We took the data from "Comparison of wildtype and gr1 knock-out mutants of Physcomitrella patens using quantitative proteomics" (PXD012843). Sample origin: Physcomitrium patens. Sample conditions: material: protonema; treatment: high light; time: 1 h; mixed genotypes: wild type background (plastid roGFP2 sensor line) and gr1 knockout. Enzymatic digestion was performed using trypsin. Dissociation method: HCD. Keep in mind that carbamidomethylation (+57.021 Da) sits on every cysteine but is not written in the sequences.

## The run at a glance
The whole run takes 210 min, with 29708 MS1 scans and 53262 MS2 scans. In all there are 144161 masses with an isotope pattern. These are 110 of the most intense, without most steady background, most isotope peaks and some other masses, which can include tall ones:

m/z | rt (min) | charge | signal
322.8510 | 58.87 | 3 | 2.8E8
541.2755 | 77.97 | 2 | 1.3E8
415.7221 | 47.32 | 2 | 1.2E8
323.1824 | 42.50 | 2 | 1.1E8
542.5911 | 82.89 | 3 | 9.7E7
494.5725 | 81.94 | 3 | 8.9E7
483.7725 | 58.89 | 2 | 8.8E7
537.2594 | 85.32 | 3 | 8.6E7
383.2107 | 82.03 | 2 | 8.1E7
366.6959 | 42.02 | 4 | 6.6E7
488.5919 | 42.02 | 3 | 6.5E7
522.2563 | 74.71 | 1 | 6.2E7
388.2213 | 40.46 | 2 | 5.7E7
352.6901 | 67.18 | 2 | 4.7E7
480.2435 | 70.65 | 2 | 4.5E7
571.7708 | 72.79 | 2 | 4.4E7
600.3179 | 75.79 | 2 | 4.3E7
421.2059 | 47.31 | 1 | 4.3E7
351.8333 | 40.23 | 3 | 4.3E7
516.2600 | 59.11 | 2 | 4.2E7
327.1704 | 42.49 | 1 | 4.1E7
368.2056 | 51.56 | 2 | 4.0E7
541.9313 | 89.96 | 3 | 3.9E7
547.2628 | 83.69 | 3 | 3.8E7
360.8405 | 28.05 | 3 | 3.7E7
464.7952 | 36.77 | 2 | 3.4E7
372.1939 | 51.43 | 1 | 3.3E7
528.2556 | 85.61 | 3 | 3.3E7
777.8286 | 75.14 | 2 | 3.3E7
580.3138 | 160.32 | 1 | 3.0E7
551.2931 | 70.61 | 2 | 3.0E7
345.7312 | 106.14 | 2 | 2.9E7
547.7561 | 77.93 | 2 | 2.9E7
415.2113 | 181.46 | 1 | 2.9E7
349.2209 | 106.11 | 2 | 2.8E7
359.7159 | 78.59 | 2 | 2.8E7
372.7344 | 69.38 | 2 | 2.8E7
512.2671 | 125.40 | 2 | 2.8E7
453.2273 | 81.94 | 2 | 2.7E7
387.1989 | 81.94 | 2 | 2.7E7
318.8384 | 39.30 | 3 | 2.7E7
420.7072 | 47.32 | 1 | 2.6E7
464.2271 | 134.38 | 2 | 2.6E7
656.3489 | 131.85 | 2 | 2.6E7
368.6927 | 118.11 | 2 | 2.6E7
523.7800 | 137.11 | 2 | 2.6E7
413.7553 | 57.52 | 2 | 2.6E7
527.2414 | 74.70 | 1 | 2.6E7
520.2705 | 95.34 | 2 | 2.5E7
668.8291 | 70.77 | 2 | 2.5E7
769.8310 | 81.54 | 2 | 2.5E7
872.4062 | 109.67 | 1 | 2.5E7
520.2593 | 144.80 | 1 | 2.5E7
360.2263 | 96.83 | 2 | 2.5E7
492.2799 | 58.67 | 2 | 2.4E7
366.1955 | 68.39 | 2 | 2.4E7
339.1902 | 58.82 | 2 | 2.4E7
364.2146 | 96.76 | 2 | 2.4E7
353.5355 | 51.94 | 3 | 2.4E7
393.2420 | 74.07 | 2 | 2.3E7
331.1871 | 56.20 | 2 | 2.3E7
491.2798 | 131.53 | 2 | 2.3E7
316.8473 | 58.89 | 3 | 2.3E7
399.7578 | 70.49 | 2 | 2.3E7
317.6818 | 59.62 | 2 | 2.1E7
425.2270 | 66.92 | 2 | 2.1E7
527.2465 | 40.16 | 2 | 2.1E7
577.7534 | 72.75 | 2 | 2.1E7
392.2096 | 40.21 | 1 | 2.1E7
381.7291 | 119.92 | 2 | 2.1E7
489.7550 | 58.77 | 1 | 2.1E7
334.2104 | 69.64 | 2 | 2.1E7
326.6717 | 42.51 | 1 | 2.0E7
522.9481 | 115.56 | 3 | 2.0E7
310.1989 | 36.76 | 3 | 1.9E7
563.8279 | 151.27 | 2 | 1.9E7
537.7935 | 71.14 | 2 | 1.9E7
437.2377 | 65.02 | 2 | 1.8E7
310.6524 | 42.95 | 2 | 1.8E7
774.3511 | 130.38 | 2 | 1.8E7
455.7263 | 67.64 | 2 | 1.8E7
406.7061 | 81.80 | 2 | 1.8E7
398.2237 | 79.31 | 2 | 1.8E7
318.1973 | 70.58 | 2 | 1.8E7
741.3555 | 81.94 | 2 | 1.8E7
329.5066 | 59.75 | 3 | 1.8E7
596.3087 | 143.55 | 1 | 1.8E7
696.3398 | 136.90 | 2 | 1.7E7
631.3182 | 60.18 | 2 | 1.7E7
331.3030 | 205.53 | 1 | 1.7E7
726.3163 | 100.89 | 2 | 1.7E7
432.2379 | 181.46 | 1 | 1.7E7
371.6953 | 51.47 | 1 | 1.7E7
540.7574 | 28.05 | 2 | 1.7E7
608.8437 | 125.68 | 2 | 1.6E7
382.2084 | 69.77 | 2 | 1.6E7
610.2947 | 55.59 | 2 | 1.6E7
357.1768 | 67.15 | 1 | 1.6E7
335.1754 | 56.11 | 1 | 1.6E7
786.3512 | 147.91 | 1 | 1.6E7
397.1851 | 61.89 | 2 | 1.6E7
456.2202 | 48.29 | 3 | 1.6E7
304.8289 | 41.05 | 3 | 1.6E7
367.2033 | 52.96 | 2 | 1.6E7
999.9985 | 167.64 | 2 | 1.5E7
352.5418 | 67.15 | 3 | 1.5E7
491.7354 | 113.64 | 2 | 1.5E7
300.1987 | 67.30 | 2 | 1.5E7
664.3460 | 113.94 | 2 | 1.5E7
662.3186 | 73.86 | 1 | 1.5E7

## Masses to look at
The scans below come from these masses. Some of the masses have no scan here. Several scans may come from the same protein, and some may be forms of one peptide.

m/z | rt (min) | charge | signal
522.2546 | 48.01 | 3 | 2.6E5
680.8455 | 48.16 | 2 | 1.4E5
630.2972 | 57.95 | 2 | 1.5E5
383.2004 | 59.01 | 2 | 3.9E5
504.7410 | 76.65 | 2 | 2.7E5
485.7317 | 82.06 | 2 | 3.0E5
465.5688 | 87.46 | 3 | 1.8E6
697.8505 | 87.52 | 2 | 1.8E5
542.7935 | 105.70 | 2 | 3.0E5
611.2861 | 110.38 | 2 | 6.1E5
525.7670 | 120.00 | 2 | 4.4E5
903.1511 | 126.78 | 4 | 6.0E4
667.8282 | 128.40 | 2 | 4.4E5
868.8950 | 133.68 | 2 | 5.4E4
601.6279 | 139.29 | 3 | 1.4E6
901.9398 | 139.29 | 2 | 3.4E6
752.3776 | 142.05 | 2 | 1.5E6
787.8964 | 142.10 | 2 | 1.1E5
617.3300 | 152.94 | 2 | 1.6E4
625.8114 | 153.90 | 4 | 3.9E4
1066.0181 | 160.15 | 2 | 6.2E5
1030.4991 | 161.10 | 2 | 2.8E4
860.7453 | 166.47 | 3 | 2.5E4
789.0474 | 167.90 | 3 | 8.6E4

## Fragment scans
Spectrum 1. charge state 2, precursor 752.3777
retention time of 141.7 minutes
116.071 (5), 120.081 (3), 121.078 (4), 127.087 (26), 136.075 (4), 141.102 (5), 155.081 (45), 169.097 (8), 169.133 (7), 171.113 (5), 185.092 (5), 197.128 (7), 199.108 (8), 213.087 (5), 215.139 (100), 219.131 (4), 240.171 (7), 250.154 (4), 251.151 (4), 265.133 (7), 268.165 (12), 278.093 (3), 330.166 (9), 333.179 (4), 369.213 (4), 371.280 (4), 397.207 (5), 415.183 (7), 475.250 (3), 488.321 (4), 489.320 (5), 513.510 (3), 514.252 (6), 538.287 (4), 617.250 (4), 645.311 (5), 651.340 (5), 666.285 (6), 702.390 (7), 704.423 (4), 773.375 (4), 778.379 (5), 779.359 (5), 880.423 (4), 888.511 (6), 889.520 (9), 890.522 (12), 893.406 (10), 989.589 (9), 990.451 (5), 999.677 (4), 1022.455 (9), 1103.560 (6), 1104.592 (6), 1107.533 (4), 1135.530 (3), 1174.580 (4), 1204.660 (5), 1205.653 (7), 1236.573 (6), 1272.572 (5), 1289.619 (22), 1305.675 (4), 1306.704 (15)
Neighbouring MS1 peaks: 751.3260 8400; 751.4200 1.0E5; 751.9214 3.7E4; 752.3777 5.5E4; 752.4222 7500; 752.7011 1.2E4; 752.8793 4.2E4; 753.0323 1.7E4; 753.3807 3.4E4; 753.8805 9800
Top candidate: GPLENLNDHLADPV
Confidence: 0.99
Could also be: n/a
Labelled peaks:
a2	127.087
b2	155.081
int(DP-CO)	185.092
y2-H2O	197.128
int(DP)	213.087
y2	215.139
a3	240.171
b3-H2O	250.154
int(HL)	251.151
b3	268.165
y3	330.166
a4	369.213
b4	397.207
b12++	645.311
y6	651.340
y8	880.423
b9	990.451
b10	1103.560
y10	1107.533
b11	1174.580
y11	1236.573
b12-NH3	1272.572
b12	1289.619

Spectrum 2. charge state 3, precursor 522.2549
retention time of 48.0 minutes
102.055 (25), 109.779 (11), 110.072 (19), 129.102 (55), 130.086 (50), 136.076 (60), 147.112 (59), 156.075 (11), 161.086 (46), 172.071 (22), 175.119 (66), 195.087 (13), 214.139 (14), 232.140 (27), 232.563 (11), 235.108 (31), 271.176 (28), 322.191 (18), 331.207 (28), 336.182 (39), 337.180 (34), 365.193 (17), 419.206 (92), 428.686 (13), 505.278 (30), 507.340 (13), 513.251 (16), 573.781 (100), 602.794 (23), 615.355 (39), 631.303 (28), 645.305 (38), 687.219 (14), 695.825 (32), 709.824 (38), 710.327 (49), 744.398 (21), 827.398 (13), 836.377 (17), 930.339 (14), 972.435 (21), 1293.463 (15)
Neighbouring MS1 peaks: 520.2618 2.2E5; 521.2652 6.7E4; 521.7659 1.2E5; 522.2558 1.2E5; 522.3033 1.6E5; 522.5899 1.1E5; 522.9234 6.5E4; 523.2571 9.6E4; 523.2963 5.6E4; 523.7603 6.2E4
Top candidate: unassigned

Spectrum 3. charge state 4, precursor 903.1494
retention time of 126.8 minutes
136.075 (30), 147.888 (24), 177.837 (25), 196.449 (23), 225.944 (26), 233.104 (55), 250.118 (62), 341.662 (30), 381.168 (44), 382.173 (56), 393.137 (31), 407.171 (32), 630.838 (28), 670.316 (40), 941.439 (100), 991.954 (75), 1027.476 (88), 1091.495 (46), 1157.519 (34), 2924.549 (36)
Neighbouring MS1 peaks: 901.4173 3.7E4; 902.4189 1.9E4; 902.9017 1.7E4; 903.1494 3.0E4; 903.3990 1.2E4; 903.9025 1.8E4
Top candidate: NYDLDDEYVGNEQATGEDYNVEEGEGKRPFR via the M+1 peak
Confidence: 0.55
Could also be: n/a
Labelled peaks:
imm Y	136.075
a2	250.118
b3	393.137
y16++	941.439
y17++	991.954
y18++	1027.476
y19++	1091.495

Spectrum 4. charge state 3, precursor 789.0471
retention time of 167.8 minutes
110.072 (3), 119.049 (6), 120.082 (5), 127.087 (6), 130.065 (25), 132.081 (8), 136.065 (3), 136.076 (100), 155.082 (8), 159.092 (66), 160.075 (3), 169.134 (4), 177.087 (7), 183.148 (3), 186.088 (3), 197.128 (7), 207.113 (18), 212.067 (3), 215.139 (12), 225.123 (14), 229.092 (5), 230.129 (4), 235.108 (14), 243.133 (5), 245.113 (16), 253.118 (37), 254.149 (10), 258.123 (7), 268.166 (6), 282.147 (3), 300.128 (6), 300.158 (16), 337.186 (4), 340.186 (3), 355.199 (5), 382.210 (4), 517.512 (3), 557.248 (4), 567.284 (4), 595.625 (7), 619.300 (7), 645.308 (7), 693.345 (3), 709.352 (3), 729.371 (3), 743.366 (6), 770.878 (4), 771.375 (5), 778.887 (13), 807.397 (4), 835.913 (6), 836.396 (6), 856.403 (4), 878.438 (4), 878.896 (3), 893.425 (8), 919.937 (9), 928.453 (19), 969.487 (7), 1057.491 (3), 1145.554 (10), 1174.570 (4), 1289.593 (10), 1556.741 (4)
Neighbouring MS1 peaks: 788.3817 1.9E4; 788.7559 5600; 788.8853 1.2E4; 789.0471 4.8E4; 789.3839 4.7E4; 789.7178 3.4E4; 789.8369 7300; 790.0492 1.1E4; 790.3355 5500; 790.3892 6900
Against scan 1, this peptide measures about 861.38 Da heavier. The peaks in common include that scan's b2, b3, b11, b12 and b12++.
Top candidate: GPLENLNDHLADPVANNAWAYA
Confidence: 0.90
Could also be: n/a
Labelled peaks:
imm H	110.072
a2	127.087
imm Y	136.076
b2	155.082
imm W	159.092
int(PV-CO)	169.134
int(AN)	186.088
int(PV)	197.128
int(LE-CO)	215.139
int(LE-H2O)	225.123
int(NN)	229.092
int(AW-CO)	230.129
y2-H2O	235.108
int(LE)	243.133
y2	253.118
int(AW)	258.123
b3	268.166
int(ANN)	300.128
int(PLE)	340.186
int(PVAN)	382.210
int(PVANNA)	567.284
b12++	645.308
b14++	743.366
b15++	778.887
b16++	835.913
b18-NH3++	919.937
b18++	928.453
y21-H2O++	1145.554
b11	1174.570
b12	1289.593
b15	1556.741

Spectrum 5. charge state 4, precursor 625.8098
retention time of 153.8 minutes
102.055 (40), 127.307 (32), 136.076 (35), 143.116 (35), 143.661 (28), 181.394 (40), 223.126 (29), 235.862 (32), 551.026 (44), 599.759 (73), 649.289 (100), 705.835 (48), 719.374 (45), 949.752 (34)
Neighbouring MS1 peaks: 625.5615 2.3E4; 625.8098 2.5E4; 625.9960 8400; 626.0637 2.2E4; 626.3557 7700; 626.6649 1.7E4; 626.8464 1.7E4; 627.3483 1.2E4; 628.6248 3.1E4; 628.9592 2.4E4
Top candidate: HVDTASGYHTEVLLGEALQEAMK via the M+1 peak
Confidence: 0.60
Could also be: n/a
Labelled peaks:
imm E	102.055
imm Y	136.076
b11++	599.759
b12++	649.289
b13++	705.835
y6	719.374

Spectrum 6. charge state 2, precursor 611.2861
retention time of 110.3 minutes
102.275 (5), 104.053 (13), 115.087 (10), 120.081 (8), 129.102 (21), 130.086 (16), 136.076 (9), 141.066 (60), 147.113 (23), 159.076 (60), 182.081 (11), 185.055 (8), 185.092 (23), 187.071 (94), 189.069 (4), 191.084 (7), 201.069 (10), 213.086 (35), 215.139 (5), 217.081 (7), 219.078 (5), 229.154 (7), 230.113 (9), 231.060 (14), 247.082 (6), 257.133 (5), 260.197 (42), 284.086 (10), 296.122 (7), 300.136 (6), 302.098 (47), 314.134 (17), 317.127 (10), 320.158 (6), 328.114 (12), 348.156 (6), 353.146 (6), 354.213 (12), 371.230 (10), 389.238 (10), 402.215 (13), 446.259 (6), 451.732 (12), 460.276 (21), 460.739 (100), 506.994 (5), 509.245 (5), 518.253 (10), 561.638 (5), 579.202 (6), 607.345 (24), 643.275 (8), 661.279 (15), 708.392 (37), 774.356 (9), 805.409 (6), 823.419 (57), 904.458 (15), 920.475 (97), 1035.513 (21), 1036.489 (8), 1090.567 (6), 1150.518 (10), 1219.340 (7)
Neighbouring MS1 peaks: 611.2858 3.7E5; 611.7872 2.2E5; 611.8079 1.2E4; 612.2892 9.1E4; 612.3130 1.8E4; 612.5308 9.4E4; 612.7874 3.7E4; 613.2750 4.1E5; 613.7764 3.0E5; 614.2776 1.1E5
Top candidate: ADDPDTFAELK
Confidence: 0.99
Could also be: n/a
Labelled peaks:
imm F	120.081
y1-H2O	129.102
y1-NH3	130.086
y1	147.113
a2	159.076
int(DP-CO)	185.092
b2	187.071
int(DP)	213.086
int(DT)	217.081
int(DD)	231.060
y2	260.197
b3-H2O	284.086
int(PDT-H2O)	296.122
b3	302.098
int(PDT)	314.134
int(TFA)	320.158
int(DDP)	328.114
int(FAE)	348.156
y3-H2O	371.230
y3	389.238
y8-H2O++	451.732
y4	460.276
y8++	460.739
y9-H2O++	509.245
y9++	518.253
y5	607.345
int(PDTFAE)	661.279
y6	708.392
y7-H2O	805.409
y7	823.419
y8	920.475
y10	1150.518

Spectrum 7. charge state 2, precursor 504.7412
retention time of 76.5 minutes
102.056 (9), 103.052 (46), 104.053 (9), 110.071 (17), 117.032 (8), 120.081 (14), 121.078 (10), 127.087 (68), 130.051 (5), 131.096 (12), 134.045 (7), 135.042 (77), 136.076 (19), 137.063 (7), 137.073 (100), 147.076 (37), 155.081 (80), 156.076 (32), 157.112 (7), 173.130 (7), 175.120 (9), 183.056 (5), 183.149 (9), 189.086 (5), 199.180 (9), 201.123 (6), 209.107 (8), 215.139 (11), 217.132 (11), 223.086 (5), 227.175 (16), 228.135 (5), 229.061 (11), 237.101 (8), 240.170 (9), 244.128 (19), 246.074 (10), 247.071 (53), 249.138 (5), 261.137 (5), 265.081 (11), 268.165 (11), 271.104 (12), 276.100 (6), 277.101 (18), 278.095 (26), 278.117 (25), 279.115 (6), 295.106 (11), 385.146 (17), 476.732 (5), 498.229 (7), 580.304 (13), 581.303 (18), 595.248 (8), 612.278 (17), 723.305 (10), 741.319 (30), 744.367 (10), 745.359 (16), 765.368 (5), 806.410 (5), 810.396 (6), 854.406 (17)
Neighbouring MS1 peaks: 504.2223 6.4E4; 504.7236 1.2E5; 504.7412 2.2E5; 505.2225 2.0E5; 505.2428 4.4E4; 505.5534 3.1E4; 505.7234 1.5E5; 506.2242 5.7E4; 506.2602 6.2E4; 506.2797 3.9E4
Compared with scan 1, the neutral mass is about 495.27 Da lighter. The peaks in common include scan 1's b2 and b3. Moved by the same mass: that scan's y8 to 385.146 (y3 here).
Top candidate: GPLENLNDH
Confidence: 0.99
Could also be: n/a
Labelled peaks:
imm E	102.056
imm H	110.071
a2	127.087
b2-H2O	137.073
b2	155.081
y1	156.076
a3	240.170
b3	268.165
y2	271.104
y3	385.146
y4	498.229
y5-NH3	595.248
y5	612.278
y6-H2O	723.305
y6	741.319
y7	854.406

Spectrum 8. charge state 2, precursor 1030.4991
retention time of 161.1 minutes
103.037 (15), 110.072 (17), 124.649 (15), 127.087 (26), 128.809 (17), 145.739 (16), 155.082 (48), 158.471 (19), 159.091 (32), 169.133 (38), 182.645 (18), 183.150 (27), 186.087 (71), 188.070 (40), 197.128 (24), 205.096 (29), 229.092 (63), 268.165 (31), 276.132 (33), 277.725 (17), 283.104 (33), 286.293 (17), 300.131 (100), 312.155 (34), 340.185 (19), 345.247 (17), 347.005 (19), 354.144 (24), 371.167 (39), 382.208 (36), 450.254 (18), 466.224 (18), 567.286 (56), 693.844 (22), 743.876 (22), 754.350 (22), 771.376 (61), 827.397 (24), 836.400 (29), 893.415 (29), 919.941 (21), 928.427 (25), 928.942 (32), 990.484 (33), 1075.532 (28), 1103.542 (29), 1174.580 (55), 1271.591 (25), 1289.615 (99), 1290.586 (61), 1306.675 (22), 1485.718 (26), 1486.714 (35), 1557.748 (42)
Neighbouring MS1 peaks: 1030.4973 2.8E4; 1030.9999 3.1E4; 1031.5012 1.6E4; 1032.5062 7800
Relative to scan 4, the neutral mass is about 305.14 Da lighter. Recurring here: scan 4's b2, b3, b11 and b12.
Top candidate: GPLENLNDHLADPVANNAW
Confidence: 0.99
Could also be: n/a
Labelled peaks:
imm H	110.072
a2	127.087
b2	155.082
imm W	159.091
y1	205.096
b3	268.165
y2	276.132
int(ANN)	300.131
int(DPV)	312.155
int(PLE)	340.185
int(ANNA)	371.167
int(PVAN)	382.208
int(PVANNA)	567.286
b13++	693.844
y7-NH3	754.350
y7	771.376
b16-NH3++	827.397
b18-NH3++	919.941
b9	990.484
b10	1103.542
b11	1174.580
b12-H2O	1271.591
b12	1289.615
b14	1485.718
b14 isotope	1486.714

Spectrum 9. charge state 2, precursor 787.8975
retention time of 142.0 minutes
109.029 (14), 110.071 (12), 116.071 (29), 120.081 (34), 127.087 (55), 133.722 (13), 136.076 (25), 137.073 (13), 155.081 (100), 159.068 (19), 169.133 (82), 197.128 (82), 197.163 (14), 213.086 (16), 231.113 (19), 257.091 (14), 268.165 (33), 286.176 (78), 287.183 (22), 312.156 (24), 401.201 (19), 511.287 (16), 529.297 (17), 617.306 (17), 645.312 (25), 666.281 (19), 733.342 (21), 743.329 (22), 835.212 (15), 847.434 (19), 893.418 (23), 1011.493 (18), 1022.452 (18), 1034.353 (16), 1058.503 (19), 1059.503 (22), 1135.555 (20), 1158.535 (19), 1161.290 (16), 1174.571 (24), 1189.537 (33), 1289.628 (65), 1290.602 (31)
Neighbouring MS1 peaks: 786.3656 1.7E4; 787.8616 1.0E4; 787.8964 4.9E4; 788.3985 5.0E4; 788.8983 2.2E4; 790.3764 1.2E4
Relative to scan 1, the neutral mass is about 71.04 Da heavier. The peaks in common include that scan's b2, b3, b11, b12 and b12++. Shifted by that mass: scan 1's y2 to 286.176 (y3 here), y3 to 401.201 (y4 here).
Top candidate: GPLENLNDHLADPVA
Confidence: 0.50
Could also be: n/a
Labelled peaks:
imm H	110.071
a2	127.087
b2-H2O	137.073
b2	155.081
b3	268.165
y3	286.176
int(DPV)	312.156
y4	401.201
b12++	645.312
b11	1174.571
b12	1289.628
y12-NH3	1290.602

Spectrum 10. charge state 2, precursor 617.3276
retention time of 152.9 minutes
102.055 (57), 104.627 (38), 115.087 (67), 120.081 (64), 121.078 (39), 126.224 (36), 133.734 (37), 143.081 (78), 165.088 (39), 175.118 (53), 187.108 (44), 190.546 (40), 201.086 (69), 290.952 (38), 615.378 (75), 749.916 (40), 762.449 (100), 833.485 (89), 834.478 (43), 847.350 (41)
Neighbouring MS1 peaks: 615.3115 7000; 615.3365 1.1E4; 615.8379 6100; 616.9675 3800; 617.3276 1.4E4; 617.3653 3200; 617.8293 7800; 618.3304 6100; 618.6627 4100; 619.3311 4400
Top candidate: AAEEAFLDLVR
Confidence: 0.99
Could also be: n/a
Labelled peaks:
imm E	102.055
a2	115.087
imm F	120.081
b2	143.081
y1	175.118
int(AE)	201.086
y5	615.378
y6	762.449
y7	833.485

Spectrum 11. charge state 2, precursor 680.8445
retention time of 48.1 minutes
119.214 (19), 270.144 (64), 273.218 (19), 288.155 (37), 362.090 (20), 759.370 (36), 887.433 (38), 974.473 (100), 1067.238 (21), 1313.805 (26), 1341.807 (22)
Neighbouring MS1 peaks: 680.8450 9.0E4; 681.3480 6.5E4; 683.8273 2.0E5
Top candidate: SSLVSQGSGSQPAR
Confidence: 0.90
Could also be: n/a
Labelled peaks:
b3-H2O	270.144
b3	288.155
y8	759.370
y9	887.433
y10	974.473

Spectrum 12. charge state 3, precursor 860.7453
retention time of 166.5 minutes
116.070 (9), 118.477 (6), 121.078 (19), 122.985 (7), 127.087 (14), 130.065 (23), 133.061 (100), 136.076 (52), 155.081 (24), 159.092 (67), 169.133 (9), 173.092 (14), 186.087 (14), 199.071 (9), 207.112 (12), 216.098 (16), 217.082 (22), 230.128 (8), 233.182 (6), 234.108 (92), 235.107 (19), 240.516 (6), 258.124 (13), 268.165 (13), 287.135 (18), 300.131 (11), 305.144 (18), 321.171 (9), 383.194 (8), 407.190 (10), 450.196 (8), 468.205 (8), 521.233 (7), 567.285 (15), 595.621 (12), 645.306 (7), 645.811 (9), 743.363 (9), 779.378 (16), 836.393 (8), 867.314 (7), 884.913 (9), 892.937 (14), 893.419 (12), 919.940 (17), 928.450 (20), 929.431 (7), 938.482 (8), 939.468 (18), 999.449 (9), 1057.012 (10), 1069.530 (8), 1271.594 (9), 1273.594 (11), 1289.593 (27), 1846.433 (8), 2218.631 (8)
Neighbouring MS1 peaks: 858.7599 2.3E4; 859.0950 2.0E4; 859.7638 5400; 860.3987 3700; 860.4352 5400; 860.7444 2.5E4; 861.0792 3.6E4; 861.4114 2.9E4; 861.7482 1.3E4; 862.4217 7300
Against scan 4, the neutral mass is about 215.09 Da heavier. The peaks in common include scan 4's b2, b3, b12, b12++, b14++ and b18++. Moved by the same mass: that scan's y2 to 468.205 (y4 here).
Top candidate: GPLENLNDHLADPVANNAWAYATN
Confidence: 0.90
Could also be: n/a
Labelled peaks:
a2	127.087
y1	133.061
imm Y	136.076
b2	155.081
imm W	159.092
int(AT)	173.092
int(AN)	186.087
int(AY-CO)	207.112
y2-H2O	216.098
y2-NH3	217.082
int(AW-CO)	230.128
y2	234.108
int(AY)	235.107
int(AW)	258.124
b3	268.165
y3-H2O	287.135
int(ANN)	300.131
y3	305.144
int(ADPV)	383.194
int(AYAT)	407.190
y4-H2O	450.196
y4	468.205
y5-H2O	521.233
int(PVANNA)	567.285
b12++	645.306
b12++ isotope	645.811
b14++	743.363
b17++	892.937
b18-NH3++	919.940
b18++	928.450
b20++	1057.012
b12-H2O	1271.594
y12-H2O	1273.594
b12	1289.593

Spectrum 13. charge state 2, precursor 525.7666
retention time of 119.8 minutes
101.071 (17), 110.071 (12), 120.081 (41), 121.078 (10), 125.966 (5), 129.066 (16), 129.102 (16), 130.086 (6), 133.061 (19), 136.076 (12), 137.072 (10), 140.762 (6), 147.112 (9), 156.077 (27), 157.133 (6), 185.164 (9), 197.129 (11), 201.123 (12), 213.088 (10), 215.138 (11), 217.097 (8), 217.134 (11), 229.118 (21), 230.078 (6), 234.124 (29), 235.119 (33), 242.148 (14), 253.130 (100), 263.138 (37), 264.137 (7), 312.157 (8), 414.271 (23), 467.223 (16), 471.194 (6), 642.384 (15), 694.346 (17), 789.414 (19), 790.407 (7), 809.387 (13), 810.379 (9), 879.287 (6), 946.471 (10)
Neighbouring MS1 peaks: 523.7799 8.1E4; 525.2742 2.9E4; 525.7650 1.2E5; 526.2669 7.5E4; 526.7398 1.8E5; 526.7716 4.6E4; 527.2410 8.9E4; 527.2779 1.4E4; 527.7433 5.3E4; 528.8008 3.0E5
Top candidate: GALDGGLDVPH
Confidence: 0.99
Could also be: n/a
Labelled peaks:
a2	101.071
imm H	110.071
b2	129.066
y1	156.077
int(DGG)	230.078
y2-H2O	235.119
b3	242.148
y2	253.130
int(DVP)	312.157
y4	467.223
y7	694.346
y8	809.387

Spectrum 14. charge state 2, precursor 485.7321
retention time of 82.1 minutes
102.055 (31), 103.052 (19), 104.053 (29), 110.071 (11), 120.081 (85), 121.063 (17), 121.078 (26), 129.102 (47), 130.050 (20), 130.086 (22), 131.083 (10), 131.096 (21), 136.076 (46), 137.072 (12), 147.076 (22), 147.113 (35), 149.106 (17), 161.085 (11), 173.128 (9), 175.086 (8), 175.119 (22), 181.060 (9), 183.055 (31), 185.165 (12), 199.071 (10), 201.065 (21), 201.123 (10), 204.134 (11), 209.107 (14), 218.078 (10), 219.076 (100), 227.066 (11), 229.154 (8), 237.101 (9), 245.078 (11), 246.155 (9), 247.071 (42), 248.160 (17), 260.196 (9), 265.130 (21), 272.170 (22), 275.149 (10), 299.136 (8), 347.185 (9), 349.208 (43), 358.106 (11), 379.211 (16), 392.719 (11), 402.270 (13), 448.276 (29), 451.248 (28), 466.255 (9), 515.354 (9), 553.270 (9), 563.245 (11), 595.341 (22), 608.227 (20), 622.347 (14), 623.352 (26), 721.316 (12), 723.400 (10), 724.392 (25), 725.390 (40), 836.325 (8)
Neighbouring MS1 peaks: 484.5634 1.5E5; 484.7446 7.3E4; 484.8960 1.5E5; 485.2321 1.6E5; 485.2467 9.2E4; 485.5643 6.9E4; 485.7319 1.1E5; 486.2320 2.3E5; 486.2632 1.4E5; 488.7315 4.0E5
Top candidate: EDMFVTTK
Confidence: 0.99
Could also be: n/a
Labelled peaks:
a1	102.055
imm M	104.053
imm F	120.081
y1-H2O	129.102
y1-NH3	130.086
y1	147.113
b2-H2O	227.066
b2	245.078
y2	248.160
y3	349.208
b3-H2O	358.106
y4	448.276
y5	595.341

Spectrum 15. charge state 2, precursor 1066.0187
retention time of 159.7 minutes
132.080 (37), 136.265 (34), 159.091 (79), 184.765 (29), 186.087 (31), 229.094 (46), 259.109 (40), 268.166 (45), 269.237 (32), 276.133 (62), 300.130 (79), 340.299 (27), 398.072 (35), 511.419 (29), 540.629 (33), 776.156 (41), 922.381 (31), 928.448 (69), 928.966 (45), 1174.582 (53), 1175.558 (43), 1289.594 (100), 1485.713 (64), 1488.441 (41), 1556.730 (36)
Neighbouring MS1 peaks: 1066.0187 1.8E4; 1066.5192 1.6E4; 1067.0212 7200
Against scan 8, this peptide measures about 71.04 Da heavier. Recurring here: that scan's b3, b11, b12 and b14. Shifted by that mass: that scan's y1 to 276.133 (y2 here).
Top candidate: GPLENLNDHLADPVANNAWA
Confidence: 0.90
Could also be: n/a
Labelled peaks:
imm W	159.091
int(AN)	186.087
int(NN)	229.094
b3	268.166
y2	276.133
int(ANN)	300.130
b18++	928.448
b11	1174.582
b12	1289.594
b14	1485.713

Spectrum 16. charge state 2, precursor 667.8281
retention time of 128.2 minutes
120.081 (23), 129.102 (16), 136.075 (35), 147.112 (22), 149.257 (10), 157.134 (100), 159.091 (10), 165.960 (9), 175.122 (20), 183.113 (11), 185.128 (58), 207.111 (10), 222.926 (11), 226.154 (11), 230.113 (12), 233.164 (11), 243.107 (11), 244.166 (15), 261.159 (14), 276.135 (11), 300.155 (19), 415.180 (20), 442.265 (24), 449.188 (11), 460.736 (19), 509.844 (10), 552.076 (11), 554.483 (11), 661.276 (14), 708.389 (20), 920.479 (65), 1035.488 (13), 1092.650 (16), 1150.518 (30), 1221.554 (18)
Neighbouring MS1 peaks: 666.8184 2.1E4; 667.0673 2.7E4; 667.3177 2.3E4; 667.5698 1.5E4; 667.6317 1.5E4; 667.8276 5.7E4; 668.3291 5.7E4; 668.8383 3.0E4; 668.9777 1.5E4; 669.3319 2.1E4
Relative to scan 6, the neutral mass is about 113.08 Da heavier. Recurring here: that scan's y1, y6, y8, y8++ and y10. Shifted by that mass: that scan's b2 to 300.155 (b3 here), b3 to 415.180 (b4 here).
Top candidate: LADDPDTFAELK
Confidence: 0.99
Could also be: n/a
Labelled peaks:
imm F	120.081
y1-H2O	129.102
y1	147.112
a2	157.134
b2	185.128
b3	300.155
b4	415.180
y4-H2O	442.265
y8++	460.736
int(PDTFAE)	661.276
y6	708.389
y8	920.479
y9	1035.488
y10	1150.518
y11	1221.554

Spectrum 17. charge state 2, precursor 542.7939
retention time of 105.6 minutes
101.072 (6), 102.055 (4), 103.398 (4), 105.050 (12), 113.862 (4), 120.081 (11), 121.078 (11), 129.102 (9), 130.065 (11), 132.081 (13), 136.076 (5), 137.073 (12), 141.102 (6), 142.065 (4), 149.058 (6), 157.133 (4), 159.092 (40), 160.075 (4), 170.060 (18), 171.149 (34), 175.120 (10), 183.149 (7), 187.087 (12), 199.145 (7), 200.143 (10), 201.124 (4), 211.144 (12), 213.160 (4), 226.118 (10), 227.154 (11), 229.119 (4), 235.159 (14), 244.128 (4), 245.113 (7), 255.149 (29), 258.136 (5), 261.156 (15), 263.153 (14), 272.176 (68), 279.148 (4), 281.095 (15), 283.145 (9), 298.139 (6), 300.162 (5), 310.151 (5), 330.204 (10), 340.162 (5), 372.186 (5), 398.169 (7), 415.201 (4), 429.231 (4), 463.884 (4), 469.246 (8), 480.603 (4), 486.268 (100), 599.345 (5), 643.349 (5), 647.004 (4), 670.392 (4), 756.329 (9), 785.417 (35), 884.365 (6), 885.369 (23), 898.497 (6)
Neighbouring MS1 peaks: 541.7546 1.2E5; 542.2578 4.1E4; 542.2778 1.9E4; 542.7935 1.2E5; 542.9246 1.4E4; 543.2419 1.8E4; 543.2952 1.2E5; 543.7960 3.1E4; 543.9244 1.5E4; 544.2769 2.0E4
Top candidate: WIDAIPQNK
Confidence: 0.99
Could also be: n/a
Labelled peaks:
imm Q	101.072
y1-H2O	129.102
imm W	159.092
y2-NH3	244.128
y2	261.156
a2	272.176
int(PQN)	340.162
y3-NH3	372.186
b3	415.201
y4-NH3	469.246
y4	486.268
y5	599.345
y6	670.392
y7	785.417
y8	898.497

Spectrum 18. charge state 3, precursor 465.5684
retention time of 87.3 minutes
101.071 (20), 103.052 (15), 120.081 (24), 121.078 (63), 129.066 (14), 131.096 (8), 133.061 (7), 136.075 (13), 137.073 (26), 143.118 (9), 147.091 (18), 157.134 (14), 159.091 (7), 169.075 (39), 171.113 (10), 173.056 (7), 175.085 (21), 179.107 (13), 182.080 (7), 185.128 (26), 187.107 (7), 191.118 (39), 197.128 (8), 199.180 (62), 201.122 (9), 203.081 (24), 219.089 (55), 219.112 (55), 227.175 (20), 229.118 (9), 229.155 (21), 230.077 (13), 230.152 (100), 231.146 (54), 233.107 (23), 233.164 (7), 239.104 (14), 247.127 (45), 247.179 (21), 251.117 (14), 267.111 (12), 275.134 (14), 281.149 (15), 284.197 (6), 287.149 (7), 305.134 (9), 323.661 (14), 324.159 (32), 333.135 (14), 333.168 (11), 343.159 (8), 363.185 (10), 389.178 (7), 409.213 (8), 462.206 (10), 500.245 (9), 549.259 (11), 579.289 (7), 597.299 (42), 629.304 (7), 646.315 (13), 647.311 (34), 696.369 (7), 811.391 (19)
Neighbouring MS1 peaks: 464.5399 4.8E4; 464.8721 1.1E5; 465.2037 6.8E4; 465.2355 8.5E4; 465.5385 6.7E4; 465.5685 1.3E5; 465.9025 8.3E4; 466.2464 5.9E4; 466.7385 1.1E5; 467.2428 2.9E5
Compared with scan 13, the neutral mass is about 344.16 Da heavier. Shared peaks include that scan's b2. Shifted by that mass: that scan's y1 to 500.245 (y4 here), y2 to 597.299 (y5 here), y4 to 811.391 (y7 here).
Top candidate: GALDGGLDVPHSEK
Confidence: 0.90
Could also be: n/a
Labelled peaks:
a2	101.071
b2	129.066
y3	363.185
y4	500.245
y5-H2O	579.289
y5	597.299
y6	696.369
y7	811.391

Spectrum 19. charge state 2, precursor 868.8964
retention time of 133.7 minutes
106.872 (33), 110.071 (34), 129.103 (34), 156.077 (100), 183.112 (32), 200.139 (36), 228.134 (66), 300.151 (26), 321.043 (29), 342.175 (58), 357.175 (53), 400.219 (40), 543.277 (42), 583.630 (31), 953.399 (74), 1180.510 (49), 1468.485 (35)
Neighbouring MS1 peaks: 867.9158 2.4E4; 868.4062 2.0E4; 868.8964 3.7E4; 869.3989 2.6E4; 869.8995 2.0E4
Top candidate: AGVEAENLAEM[Oxidation]YTSVH
Confidence: 0.90
Could also be: n/a
Labelled peaks:
imm H	110.071
y1	156.077
a3	200.139
b3	228.134
int(VEA)	300.151
y3	342.175
b4	357.175
y8	953.399
y10	1180.510

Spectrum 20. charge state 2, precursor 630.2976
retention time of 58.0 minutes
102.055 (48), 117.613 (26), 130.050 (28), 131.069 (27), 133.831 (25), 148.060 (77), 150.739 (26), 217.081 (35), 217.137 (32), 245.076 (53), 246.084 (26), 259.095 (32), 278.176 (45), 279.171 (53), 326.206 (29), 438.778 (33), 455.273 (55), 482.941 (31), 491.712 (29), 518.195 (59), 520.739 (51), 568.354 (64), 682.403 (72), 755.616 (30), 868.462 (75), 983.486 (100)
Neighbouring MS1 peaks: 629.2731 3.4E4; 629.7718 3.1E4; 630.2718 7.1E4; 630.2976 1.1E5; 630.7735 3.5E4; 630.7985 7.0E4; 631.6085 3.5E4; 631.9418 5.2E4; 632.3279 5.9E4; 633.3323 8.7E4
Top candidate: RLNAINGEDEE
Confidence: 0.99
Could also be: n/a
Labelled peaks:
imm E	102.055
y1-H2O	130.050
y1	148.060
int(ED-CO)	217.081
int(ED)	245.076
y2-H2O	259.095
b4	455.273
b5	568.354
b6	682.403
b8	868.462
b9	983.486

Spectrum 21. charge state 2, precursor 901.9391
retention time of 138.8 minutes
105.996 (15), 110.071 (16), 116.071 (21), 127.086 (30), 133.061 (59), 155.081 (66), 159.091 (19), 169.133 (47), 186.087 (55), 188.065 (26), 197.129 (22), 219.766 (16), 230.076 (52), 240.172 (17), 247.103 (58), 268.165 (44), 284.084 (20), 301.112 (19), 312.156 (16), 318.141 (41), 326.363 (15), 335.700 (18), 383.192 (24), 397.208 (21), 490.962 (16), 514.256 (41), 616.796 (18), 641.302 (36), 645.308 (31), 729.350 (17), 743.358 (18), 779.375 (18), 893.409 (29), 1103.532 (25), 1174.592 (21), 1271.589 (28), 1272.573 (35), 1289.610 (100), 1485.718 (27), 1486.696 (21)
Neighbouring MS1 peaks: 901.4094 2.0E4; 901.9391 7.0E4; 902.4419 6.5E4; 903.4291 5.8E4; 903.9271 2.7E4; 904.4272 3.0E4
Compared with scan 8, the neutral mass is about 257.12 Da lighter. The peaks in common include that scan's b2, b3, b11, b12 and b14. Moved by the same mass: that scan's y7 to 514.256 (y5 here).
Top candidate: GPLENLNDHLADPVANN
Confidence: 0.99
Could also be: n/a
Labelled peaks:
imm H	110.071
a2	127.086
y1	133.061
b2	155.081
int(PV-CO)	169.133
int(AN)	186.087
int(PV)	197.129
y2-NH3	230.076
a3	240.172
y2	247.103
b3	268.165
y3-NH3	301.112
int(DPV)	312.156
y3	318.141
int(ADPV)	383.192
b4	397.208
y5	514.256
b12++	645.308
b11	1174.592
b12-H2O	1271.589
b12-NH3	1272.573
b12	1289.610
b14	1485.718

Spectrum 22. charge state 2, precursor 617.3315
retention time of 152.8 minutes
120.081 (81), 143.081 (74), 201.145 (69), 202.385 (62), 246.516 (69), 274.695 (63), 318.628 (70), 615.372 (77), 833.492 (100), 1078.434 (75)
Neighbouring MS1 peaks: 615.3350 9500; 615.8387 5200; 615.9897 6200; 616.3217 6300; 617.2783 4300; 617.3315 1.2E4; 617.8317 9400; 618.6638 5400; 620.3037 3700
Same precursor as scan 10 and at about the same time. Recurring here: that scan's b2, y5 and y7.
Top candidate: AAEEAFLDLVR
Confidence: 0.90
Could also be: n/a
Labelled peaks:
imm F	120.081
b2	143.081
y5	615.372
y7	833.492

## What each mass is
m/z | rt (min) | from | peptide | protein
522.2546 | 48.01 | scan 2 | unlabelled | -
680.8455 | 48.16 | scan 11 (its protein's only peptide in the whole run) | SSLVSQGSGSQPAR | 2-phosphoglycerate kinase (A9SQR4) (rests on one peptide)
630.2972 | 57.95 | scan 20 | RLNAINGEDEE | Large ribosomal subunit protein uL18 C-terminal eukaryotes domain-containing protein (A9TXS7)
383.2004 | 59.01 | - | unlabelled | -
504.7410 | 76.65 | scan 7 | GPLENLNDH | PHYPADRAFT_124625
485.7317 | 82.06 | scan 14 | EDMFVTTK | NADP-dependent oxidoreductase domain-containing protein (A0A2K1L868)
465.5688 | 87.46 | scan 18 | GALDGGLDVPHSEK | Large ribosomal subunit protein uL18 C-terminal eukaryotes domain-containing protein (A9TXS7)
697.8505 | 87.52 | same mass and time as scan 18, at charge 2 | GALDGGLDVPHSEK | Large ribosomal subunit protein uL18 C-terminal eukaryotes domain-containing protein (A9TXS7)
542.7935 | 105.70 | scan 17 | WIDAIPQNK | NADP-dependent oxidoreductase domain-containing protein (A0A2K1L868)
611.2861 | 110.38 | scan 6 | ADDPDTFAELK | PHYPADRAFT_124625
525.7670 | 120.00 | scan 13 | GALDGGLDVPH | Large ribosomal subunit protein uL18 C-terminal eukaryotes domain-containing protein (A9TXS7)
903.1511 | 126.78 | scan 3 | NYDLDDEYVGNEQATGEDYNVEEGEGKRPFR via the M+1 peak (uncertain) | Large ribosomal subunit protein uL18 C-terminal eukaryotes domain-containing protein (A9TXS7), if the peptide is right
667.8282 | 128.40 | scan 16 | LADDPDTFAELK | PHYPADRAFT_124625
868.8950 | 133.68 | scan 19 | AGVEAENLAEM[Oxidation]YTSVH | Large ribosomal subunit protein uL18 C-terminal eukaryotes domain-containing protein (A9TXS7)
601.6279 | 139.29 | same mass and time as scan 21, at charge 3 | GPLENLNDHLADPVANN | PHYPADRAFT_124625
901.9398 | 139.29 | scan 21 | GPLENLNDHLADPVANN | PHYPADRAFT_124625
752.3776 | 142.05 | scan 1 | GPLENLNDHLADPV | PHYPADRAFT_124625
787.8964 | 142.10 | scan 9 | GPLENLNDHLADPVA (uncertain) | PHYPADRAFT_124625, if the peptide is right
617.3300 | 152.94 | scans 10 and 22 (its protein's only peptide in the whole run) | AAEEAFLDLVR | Protein kinase domain-containing protein (A0A2K1K1W6) (rests on one peptide)
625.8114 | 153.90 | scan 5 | HVDTASGYHTEVLLGEALQEAMK via the M+1 peak (uncertain) | NADP-dependent oxidoreductase domain-containing protein (A0A2K1L868), if the peptide is right
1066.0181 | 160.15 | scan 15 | GPLENLNDHLADPVANNAWA | PHYPADRAFT_124625
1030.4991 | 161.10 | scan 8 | GPLENLNDHLADPVANNAW | PHYPADRAFT_124625
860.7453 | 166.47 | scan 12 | GPLENLNDHLADPVANNAWAYATN | PHYPADRAFT_124625
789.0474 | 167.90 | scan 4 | GPLENLNDHLADPVANNAWAYA | PHYPADRAFT_124625

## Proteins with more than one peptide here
- Scans 1, 4, 6, 7, 8, 12, 15, 16 and 21: 9 peptides of Chlorophyll a-b binding protein, chloroplastic (PHYPADRAFT_124625, P20866). These scans cover residues 201-212 and 239-262 of its 267 residues. Scan 9 may belong here too.
- Scans 13, 18, 19 and 20: 4 peptides of Large ribosomal subunit protein uL18 C-terminal eukaryotes domain-containing protein (LOC112288928, A9TXS7). These scans cover residues 164-177, 228-243 and 283-293 of its 293 residues. Scan 3 may belong here too.
- Scans 14 and 17: 2 peptides of NADP-dependent oxidoreductase domain-containing protein (LOC112286665, A0A2K1L868). These scans cover residues 79-86 and 287-295 of its 321 residues. Scan 5 may belong here too.